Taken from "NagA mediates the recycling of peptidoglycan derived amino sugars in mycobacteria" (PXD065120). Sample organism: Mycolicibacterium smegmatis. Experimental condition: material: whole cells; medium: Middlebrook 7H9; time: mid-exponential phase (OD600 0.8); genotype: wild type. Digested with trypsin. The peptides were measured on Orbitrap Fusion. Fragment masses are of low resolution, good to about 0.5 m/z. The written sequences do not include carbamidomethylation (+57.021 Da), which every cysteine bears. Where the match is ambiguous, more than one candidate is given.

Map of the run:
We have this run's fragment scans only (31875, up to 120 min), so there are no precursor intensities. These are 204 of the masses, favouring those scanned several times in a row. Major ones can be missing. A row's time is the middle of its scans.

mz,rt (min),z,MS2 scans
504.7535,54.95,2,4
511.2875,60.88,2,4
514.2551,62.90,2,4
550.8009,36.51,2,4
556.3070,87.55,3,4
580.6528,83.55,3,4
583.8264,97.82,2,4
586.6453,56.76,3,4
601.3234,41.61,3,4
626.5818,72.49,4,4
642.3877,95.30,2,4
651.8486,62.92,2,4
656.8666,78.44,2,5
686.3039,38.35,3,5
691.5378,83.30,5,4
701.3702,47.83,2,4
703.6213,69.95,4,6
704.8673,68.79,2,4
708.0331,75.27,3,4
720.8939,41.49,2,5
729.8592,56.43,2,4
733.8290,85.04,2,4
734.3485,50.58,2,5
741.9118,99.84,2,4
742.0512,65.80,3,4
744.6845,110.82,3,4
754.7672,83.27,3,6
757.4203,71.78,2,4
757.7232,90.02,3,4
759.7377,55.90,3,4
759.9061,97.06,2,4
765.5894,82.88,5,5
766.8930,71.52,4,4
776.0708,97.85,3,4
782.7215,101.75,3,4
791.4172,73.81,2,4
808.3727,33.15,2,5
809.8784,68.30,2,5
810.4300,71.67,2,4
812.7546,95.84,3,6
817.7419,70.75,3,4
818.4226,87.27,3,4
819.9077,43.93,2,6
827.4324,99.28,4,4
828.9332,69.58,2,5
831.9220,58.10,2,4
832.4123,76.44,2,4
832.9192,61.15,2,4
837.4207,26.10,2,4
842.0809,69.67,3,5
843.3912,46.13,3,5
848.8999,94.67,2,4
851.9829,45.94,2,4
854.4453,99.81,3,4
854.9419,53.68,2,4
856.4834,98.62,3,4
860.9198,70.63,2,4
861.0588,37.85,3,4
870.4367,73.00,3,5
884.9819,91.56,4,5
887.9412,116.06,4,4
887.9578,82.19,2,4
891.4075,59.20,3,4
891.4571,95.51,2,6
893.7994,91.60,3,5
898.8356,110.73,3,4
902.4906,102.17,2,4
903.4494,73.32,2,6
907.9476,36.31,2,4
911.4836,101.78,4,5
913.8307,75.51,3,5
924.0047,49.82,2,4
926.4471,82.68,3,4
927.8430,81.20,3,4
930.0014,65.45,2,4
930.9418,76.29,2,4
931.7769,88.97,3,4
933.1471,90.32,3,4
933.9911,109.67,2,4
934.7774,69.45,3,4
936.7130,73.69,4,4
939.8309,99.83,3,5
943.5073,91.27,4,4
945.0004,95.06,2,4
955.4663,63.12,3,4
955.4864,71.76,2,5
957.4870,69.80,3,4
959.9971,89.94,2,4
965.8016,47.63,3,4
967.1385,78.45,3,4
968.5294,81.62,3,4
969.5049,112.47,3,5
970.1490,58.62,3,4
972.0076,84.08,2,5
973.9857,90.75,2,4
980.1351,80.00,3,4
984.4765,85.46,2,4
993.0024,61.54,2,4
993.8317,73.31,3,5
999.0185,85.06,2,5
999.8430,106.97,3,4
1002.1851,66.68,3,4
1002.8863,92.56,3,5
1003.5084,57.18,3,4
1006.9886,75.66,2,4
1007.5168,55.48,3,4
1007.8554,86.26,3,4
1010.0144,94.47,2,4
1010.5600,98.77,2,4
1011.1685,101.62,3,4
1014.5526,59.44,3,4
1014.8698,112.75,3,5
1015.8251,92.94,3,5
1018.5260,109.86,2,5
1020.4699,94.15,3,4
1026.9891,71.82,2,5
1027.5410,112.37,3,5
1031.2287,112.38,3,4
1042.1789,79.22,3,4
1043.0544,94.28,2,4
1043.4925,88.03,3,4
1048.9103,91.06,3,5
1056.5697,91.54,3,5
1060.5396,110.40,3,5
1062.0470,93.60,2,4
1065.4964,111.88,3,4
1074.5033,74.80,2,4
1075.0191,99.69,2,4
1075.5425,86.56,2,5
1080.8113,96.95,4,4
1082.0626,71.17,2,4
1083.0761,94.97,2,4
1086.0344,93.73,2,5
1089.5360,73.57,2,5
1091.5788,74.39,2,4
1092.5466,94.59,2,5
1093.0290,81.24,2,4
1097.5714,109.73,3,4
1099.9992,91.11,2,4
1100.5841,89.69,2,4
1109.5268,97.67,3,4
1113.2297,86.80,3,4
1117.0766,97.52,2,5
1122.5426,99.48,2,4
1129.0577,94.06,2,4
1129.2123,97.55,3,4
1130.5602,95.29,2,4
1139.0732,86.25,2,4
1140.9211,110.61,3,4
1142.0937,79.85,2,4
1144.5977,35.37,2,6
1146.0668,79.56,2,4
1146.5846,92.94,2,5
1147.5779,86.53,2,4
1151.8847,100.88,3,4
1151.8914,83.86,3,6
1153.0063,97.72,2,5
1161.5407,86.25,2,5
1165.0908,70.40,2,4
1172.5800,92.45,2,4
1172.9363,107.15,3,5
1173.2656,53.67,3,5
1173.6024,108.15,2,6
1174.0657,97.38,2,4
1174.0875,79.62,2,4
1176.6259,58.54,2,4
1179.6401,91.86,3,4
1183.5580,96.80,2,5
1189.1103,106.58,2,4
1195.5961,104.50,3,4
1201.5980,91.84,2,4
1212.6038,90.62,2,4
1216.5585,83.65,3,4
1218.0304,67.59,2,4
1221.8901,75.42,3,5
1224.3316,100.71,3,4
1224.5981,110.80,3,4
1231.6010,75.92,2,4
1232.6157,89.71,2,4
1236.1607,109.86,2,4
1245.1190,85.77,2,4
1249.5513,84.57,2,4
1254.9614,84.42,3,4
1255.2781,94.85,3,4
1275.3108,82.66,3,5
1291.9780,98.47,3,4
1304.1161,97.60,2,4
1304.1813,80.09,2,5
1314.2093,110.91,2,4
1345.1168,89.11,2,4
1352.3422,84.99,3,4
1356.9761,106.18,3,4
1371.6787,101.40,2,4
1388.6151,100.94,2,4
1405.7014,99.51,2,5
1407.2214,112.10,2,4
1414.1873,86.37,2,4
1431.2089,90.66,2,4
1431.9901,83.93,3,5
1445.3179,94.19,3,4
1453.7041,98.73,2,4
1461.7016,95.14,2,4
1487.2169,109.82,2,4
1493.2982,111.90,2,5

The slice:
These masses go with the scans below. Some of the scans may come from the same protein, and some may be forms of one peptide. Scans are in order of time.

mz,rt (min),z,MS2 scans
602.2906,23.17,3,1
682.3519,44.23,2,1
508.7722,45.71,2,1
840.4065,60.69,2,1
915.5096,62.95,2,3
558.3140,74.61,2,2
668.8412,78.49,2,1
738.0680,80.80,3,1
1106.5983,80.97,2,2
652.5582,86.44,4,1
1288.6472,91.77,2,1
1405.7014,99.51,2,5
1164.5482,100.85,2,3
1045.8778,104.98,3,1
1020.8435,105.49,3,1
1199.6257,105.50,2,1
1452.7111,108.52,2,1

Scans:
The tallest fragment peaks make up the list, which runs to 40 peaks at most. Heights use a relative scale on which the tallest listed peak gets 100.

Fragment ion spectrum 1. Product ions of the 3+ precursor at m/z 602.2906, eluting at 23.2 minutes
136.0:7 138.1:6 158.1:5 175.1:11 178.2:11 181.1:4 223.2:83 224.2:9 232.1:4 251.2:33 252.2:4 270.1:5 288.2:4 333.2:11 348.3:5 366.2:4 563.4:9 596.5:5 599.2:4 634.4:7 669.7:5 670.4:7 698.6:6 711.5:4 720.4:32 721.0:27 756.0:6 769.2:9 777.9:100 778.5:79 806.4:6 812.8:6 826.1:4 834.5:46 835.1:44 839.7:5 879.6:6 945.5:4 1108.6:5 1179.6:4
Putative peptide: HIDTAAAYRNETETGR
Confidence: near certain, 99%
Source protein: Aldo-keto reductase MSMEG_2408/MSMEI_2347 (MSMEG_2408, A0QV10)
Assignments:
ion	m/z
Imm-Y	136.0
y1-NH3	158.1
y1	175.1
a2	223.2
y2	232.1
b2	251.2
y3	333.2
b3-H2O	348.3
b3	366.2
y9^2 or y5	563.4
precursor-H2O^3	596.5
y11^2	634.4
y12^2	669.7
y13-H2O^2	711.5
y13^2	720.4
y14-H2O^2 or y14-NH3^2	769.2
y14^2	777.9
y7	806.4
y15^2	834.5
y8-NH3	945.5
y9-NH3	1108.6
y10-NH3	1179.6

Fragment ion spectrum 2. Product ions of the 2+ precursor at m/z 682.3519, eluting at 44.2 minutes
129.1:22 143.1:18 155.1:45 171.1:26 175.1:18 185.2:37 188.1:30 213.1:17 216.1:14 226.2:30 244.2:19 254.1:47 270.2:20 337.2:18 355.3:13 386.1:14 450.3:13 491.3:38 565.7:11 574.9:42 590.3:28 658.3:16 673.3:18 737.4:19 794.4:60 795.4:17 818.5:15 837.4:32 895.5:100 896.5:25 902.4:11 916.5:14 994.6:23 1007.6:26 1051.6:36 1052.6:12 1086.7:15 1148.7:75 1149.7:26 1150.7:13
Putative peptide: NTPGVTGFVGATSR
Confidence: very likely, 90%
Source protein: Transcription termination/antitermination protein NusG (nusG, A0QS44)
Assignments:
ion	m/z
y1	175.1
a2	188.1
b2	216.1
y2-H2O	244.2
y5	491.3
y12^2	574.9
y6	590.3
precursor-H2O^2	673.3
y7	737.4
y8	794.4
y8 M+1	795.4
y9	895.5
y9 M+1	896.5
y10	994.6
y11	1051.6
y11 M+1	1052.6
y12	1148.7
y12 M+1	1149.7

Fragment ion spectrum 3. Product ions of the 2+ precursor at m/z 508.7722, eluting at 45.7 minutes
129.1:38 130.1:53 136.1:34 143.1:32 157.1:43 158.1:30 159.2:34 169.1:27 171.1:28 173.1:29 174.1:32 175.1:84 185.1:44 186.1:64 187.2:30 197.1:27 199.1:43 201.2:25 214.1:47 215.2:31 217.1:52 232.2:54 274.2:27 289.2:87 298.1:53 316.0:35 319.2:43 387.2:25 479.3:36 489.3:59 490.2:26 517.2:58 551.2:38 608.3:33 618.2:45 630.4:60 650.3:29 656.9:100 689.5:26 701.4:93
Putative peptide: DTVAILDNR
Confidence: near certain, 99%
Source protein: Hydrolase, carbon-nitrogen family protein (MSMEG_0924, A0QQY9)
Assignments:
ion	m/z
y1-H2O	157.1
y1	175.1
b2-H2O	199.1
b2	217.1
y2	289.2
b3 or y5^2	316.0
b4	387.2
y4	517.2
y5	630.4
y6	701.4

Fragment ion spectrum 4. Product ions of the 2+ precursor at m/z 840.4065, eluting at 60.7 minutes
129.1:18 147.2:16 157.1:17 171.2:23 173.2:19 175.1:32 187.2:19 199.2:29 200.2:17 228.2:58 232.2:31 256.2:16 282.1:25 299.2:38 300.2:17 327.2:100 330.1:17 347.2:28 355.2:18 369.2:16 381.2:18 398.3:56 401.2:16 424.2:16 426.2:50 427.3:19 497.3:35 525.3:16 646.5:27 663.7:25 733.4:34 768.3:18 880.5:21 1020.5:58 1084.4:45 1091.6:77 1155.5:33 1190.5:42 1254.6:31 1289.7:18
Putative peptide: AGVVVVAGM[Oxidation]FSPSDDGR
Confidence: near certain, 99%
Source protein: Hydrolase, carbon-nitrogen family protein (MSMEG_0924, A0QQY9)
Assignments:
ion	m/z
b2	129.1
y1-H2O	157.1
y1	175.1
b3	228.2
y2	232.2
b4	327.2
y3-NH3	330.1
y3	347.2
a5	398.3
b5	426.2
b5 M+1	427.3
b6	525.3
y6	646.5
y7	733.4
y8	880.5
y10	1084.4
y11	1155.5
y12	1254.6

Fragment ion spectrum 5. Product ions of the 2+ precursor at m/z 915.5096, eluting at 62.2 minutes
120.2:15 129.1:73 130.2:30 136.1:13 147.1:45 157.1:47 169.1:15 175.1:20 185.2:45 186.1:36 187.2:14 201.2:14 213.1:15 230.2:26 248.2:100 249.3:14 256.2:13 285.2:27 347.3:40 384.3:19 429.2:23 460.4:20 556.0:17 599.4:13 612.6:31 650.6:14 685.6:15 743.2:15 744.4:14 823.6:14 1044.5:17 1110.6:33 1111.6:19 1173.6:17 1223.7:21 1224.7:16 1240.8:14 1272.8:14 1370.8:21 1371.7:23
Putative peptide: AIANSGVPREDIFLVTK
Confidence: near certain, 99%
Source protein: Aldo-keto reductase MSMEG_2408/MSMEI_2347 (MSMEG_2408, A0QV10)
Assignments:
ion	m/z
Imm-F	120.2
y1-H2O	129.1
y1	147.1
a2	157.1
b2	185.2
y2-H2O	230.2
y2	248.2
b3	256.2
y3	347.3
y4	460.4
b11^2	556.0
b12^2	612.6
y15^2	823.6
b11	1110.6
b11 M+1	1111.6
b12	1223.7
b12 M+1	1224.7
b13	1370.8

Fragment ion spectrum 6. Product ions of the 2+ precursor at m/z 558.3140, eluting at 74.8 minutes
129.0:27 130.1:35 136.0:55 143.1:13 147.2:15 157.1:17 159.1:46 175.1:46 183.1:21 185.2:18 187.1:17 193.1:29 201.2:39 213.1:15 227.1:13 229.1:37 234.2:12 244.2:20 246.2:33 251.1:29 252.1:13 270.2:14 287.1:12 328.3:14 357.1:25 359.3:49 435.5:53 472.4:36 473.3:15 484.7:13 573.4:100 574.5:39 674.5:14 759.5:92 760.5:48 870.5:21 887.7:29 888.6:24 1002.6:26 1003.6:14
Putative peptide: LDQWTLLAR
Confidence: near certain, 99%
Source protein: Hydrolase, carbon-nitrogen family protein (MSMEG_0924, A0QQY9)
Assignments:
ion	m/z
y1-H2O	157.1
Imm-W	159.1
y1	175.1
a2	201.2
b2	229.1
y2	246.2
b3	357.1
y3	359.3
y4	472.4
y4 M+1	473.3
y5	573.4
y5 M+1	574.5
y6	759.5
y6 M+1	760.5
b7	870.5
y7	887.7
y8	1002.6
y8 M+1	1003.6

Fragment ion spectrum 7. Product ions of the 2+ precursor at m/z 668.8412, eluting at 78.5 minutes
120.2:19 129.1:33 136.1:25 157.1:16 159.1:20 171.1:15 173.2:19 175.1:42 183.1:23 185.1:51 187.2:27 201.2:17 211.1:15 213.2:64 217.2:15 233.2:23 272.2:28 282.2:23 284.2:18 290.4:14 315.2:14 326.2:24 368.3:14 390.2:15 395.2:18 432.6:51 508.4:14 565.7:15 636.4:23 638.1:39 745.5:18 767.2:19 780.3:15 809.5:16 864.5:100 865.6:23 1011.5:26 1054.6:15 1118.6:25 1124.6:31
Putative peptide: LVLFPEATMCR
Confidence: near certain, 99%
Source protein: Hydrolase, carbon-nitrogen family protein (MSMEG_0924, A0QQY9)
Assignments:
ion	m/z
Imm-F	120.2
y1-H2O	157.1
y1	175.1
a2	185.1
b2	213.2
b3	326.2
y7^2	432.6
y5	638.1
y6	767.2
y7	864.5
y7 M+1	865.6
y8	1011.5
y9	1124.6

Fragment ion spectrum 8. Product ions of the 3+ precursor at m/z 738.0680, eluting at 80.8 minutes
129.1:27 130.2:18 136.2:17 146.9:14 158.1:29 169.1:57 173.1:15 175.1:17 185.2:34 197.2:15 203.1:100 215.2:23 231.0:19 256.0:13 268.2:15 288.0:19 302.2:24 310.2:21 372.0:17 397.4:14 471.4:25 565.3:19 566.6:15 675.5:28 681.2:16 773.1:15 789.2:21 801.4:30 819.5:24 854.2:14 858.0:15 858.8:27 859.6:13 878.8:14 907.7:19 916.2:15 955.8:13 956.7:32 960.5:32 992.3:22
Putative peptide: MVAPVLEEIAAEKGDQLTVAK
Confidence: very likely, 90%
Source protein: Thioredoxin (trxA, I7GGS5)
Assignments:
ion	m/z
y1-H2O	129.1
y1	146.9
a2	203.1
b2	231.0
b3	302.2
y15^2	801.4
y16^2	858.0
y17^2	907.7

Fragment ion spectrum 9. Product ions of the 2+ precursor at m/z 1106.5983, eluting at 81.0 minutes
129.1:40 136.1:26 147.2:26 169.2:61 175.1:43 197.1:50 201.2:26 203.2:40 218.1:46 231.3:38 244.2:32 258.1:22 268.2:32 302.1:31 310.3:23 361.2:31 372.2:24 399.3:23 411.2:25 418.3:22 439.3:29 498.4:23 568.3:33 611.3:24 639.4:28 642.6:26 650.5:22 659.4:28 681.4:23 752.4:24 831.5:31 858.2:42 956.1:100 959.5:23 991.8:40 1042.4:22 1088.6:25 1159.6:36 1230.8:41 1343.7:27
Same neutral mass as scan 8, in a different charge state and at about the same time. The peaks in common include that scan's b2, b3, y1 and y16^2.
Putative peptide: MVAPVLEEIAAEKGDQLTVAK
Confidence: near certain, 99%
Source protein: Thioredoxin (trxA, I7GGS5)
Assignments:
ion	m/z
y1-H2O	129.1
y1	147.2
y2-NH3	201.2
a2	203.2
y2	218.1
b2	231.3
b3	302.1
b4	399.3
y4	418.3
b5	498.4
b6	611.3
y6	659.4
y8	831.5
y16^2	858.2
y18^2	956.1
y9	959.5
y19^2	991.8
y10	1088.6
y11	1159.6
y12	1230.8
y13	1343.7

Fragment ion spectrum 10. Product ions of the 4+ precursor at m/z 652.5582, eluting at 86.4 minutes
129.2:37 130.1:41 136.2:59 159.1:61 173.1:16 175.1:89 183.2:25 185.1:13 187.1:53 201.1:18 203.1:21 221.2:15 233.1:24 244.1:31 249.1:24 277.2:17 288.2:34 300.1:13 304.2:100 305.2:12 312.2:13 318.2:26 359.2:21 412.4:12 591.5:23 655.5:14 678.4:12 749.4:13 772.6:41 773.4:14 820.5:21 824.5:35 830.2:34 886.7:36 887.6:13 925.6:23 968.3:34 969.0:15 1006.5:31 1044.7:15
Putative peptide: GDMTTGTTGTTGTFPRDELHGTPTR
Confidence: toss-up, 45%
Source protein: Aldehyde Dehydrogenase (MSMEI_6319, I7FN61), if the peptide is right
Assignments:
ion	m/z
b2	173.1
y1	175.1
y3^2	187.1
b4^2	203.1
b3	304.2

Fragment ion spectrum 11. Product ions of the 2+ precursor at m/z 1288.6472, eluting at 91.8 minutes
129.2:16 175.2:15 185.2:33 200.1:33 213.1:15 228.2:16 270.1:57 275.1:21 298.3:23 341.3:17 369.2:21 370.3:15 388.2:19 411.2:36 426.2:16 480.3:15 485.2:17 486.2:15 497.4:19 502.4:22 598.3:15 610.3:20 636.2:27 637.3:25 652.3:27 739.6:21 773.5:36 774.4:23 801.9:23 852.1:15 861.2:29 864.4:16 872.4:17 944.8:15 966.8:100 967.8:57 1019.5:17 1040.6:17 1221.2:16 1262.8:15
Putative peptide: IALAQITTGTDPSSNLELVESCTR
Confidence: very likely, 90%
Source protein: Hydrolase, carbon-nitrogen family protein (MSMEG_0924, A0QQY9)
Assignments:
ion	m/z
y1	175.2
b2	185.2
a3	270.1
b3	298.3
a4	341.3
b4	369.2
b5-NH3	480.3
b5	497.4
b6	610.3
y5	652.3
y7	864.4
y19^2	1040.6

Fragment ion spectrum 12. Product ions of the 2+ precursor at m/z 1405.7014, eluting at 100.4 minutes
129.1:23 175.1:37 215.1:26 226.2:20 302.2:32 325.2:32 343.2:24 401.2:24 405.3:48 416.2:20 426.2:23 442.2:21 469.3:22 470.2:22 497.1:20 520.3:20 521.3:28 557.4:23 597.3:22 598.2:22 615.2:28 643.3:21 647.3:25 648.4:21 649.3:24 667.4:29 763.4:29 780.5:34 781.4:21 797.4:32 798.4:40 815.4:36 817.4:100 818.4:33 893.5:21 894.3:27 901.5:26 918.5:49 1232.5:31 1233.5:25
Putative peptide: ITLNDGNSIPQVGLGVWQTPAEDTER
Confidence: very likely, 90%
Source protein: Aldo-keto reductase MSMEG_2408/MSMEI_2347 (MSMEG_2408, A0QV10)
Assignments:
ion	m/z
y1	175.1
b2	215.1
y3	405.3
b4	442.2
y4	520.3
b5	557.4
b6-NH3	597.3
y5	649.3
b8-H2O	797.4
b8-NH3	798.4
b8	815.4
y7	817.4
y7 M+1	818.4
y16^2	893.5
y8-NH3	901.5
y8	918.5
y10	1232.5
y10 M+1	1233.5

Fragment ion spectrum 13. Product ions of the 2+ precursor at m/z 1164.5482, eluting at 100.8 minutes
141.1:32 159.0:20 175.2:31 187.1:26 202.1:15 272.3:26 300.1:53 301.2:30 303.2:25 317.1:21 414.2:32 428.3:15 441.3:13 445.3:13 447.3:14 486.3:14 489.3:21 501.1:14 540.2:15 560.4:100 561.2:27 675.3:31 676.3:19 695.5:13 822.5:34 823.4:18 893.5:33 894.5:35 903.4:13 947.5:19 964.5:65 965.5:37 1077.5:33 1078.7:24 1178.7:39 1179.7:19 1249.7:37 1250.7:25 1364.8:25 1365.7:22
Putative peptide: LWNSDQGYDATLAAFDASVQR
Confidence: near certain, 99%
Source protein: Aldo-keto reductase MSMEG_2408/MSMEI_2347 (MSMEG_2408, A0QV10)
Assignments:
ion	m/z
Imm-W	159.0
y1	175.2
a2	272.3
b2	300.1
y2	303.2
b3	414.2
y4	489.3
b4	501.1
y5	560.4
y5 M+1	561.2
y6	675.3
y7	822.5
y7 M+1	823.4
y8	893.5
y9-NH3 or b8-NH3	947.5
y9	964.5
y9 M+1	965.5
y10	1077.5
y11	1178.7
y11 M+1	1179.7
y12	1249.7
y12 M+1	1250.7
y13	1364.8
y13 M+1	1365.7

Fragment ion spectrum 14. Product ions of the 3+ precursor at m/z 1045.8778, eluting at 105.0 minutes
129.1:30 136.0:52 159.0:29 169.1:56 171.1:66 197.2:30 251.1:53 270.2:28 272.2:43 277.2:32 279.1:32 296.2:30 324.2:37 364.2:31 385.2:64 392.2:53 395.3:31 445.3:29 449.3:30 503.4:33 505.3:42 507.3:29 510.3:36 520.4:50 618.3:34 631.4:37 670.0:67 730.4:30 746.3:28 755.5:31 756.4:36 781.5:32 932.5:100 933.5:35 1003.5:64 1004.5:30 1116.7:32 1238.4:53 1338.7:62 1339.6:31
Putative peptide: LGVDYLDLYLIHWPVPENNKFVDTFK
Confidence: very likely, 90%
Source protein: Aldo-keto reductase MSMEG_2408/MSMEI_2347 (MSMEG_2408, A0QV10)
Assignments:
ion	m/z
y1-H2O	129.1
Imm-Y	136.0
Imm-W	159.0
b2	171.1
b3	270.2
b4	385.2
y3	395.3
b8^2	445.3
y4	510.3
y11^2	670.0
y6	756.4
y20^2	1238.4
y11	1338.7
y11 M+1	1339.6

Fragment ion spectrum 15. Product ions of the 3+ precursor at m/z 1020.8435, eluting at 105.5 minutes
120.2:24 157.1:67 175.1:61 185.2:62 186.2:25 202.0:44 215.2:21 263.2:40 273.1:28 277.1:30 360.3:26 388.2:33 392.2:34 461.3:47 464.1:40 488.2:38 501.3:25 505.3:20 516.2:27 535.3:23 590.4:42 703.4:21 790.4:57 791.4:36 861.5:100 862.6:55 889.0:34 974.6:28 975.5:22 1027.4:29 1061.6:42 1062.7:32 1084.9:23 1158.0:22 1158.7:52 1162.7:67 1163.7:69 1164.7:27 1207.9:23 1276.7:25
Putative peptide: IASNFDVFDFELSGQDITSIASLETGKR
Confidence: very likely, 90%
Source protein: Aldo-keto reductase MSMEG_2408/MSMEI_2347 (MSMEG_2408, A0QV10)
Assignments:
ion	m/z
Imm-F	120.2
a2 or y1-H2O	157.1
y1	175.1
b2	185.2
y3	360.3
y4	461.3
y14-H2O^3 or y14-NH3^3	501.3
a5 or b9^2	505.3
y5	590.4
y6	703.4
y7	790.4
y7 M+1	791.4
y8	861.5
y8 M+1	862.6
y9	974.6
y9 M+1	975.5
y10	1061.6
y10 M+1	1062.7
y21^2	1158.0
y11	1162.7

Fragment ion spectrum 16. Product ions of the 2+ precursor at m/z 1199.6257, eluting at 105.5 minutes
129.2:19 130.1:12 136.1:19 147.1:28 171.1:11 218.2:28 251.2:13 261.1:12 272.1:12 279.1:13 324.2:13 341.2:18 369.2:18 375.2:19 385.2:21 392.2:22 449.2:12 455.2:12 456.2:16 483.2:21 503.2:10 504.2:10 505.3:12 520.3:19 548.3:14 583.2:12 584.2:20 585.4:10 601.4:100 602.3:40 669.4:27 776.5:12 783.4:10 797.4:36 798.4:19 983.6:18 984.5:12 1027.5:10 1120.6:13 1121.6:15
Relative to scan 14, the neutral mass is about 737.37 Da lighter. Recurring here: that scan's b2 and b4. Shifted by that mass: scan 14's y11 to 601.4 (y5 here).
Putative peptide: LGVDYLDLYLIHWPVPENNK
Confidence: near certain, 99%
Source protein: Aldo-keto reductase MSMEG_2408/MSMEI_2347 (MSMEG_2408, A0QV10)
Assignments:
ion	m/z
y1-H2O	129.2
Imm-Y	136.1
y1	147.1
b2	171.1
y2	261.1
y3	375.2
b4	385.2
y4	504.2
a5	520.3
b5	548.3
y5-NH3	584.2
y5-NH3 M+1	585.4
y5	601.4
y5 M+1	602.3
b7	776.5
y7	797.4
y7 M+1	798.4
y8	983.6
y8 M+1	984.5
y9	1120.6

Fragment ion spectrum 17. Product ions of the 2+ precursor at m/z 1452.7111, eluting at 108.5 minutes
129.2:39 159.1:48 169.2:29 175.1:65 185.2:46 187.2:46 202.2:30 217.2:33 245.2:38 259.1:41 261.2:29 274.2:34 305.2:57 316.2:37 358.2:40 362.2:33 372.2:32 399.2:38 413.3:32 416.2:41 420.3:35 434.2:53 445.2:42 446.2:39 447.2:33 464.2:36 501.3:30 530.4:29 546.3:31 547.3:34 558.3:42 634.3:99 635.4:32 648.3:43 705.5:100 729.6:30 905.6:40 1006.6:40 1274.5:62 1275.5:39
Compared with scan 15, this peptide measures about 156.10 Da lighter. Shared peaks include scan 15's b2. Moved by the same mass: scan 15's y4 to 305.2 (y3 here), y5 to 434.2 (y4 here), y6 to 547.3 (y5 here), y7 to 634.3 (y6 here), y8 to 705.5 (y7 here).
Putative peptide: IASNFDVFDFELSGQDITSIASLETGK
Confidence: very likely, 90%
Source protein: Aldo-keto reductase MSMEG_2408/MSMEI_2347 (MSMEG_2408, A0QV10)
Assignments:
ion	m/z
y1-H2O	129.2
b2	185.2
y3	305.2
a4	358.2
y4	434.2
y5-NH3	530.4
y5	547.3
y6	634.3
y6 M+1	635.4
b6	648.3
y7	705.5
y9	905.6
y10	1006.6

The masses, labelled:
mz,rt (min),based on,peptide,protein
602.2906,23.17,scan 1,HIDTAAAYRNETETGR,MSMEG_2408
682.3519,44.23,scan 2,NTPGVTGFVGATSR,nusG
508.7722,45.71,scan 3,DTVAILDNR,"Hydrolase, carbon-nitrogen family protein (A0QQY9)"
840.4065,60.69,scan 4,AGVVVVAGM[Oxidation]FSPSDDGR,"Hydrolase, carbon-nitrogen family protein (A0QQY9)"
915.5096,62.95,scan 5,AIANSGVPREDIFLVTK,MSMEG_2408
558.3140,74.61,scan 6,LDQWTLLAR,"Hydrolase, carbon-nitrogen family protein (A0QQY9)"
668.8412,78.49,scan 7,LVLFPEATMCR,"Hydrolase, carbon-nitrogen family protein (A0QQY9)"
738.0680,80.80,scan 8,MVAPVLEEIAAEKGDQLTVAK,trxA
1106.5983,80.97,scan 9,MVAPVLEEIAAEKGDQLTVAK,trxA
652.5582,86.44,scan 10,GDMTTGTTGTTGTFPRDELHGTPTR (only a guess),"Aldehyde Dehydrogenase (I7FN61), if the peptide is right"
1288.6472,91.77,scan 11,IALAQITTGTDPSSNLELVESCTR,"Hydrolase, carbon-nitrogen family protein (A0QQY9)"
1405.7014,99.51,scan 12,ITLNDGNSIPQVGLGVWQTPAEDTER,MSMEG_2408
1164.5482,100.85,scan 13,LWNSDQGYDATLAAFDASVQR,MSMEG_2408
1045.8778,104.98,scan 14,LGVDYLDLYLIHWPVPENNKFVDTFK,MSMEG_2408
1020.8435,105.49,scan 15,IASNFDVFDFELSGQDITSIASLETGKR,MSMEG_2408
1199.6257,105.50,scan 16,LGVDYLDLYLIHWPVPENNK,MSMEG_2408
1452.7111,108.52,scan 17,IASNFDVFDFELSGQDITSIASLETGK,MSMEG_2408

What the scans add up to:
- Scans 1, 5, 12, 13, 14, 15, 16 and 17: 8 peptides of Aldo-keto reductase MSMEG_2408/MSMEI_2347 (MSMEG_2408, A0QV10). These scans cover residues 5-30, 42-121 and 236-263 of its 275 residues.
- Scans 3, 4, 6, 7 and 11: 5 peptides of Hydrolase, carbon-nitrogen family protein (MSMEG_0924, A0QQY9). These scans cover residues 4-27, 36-46, 73-89, 176-184 and 251-259 of its 266 residues.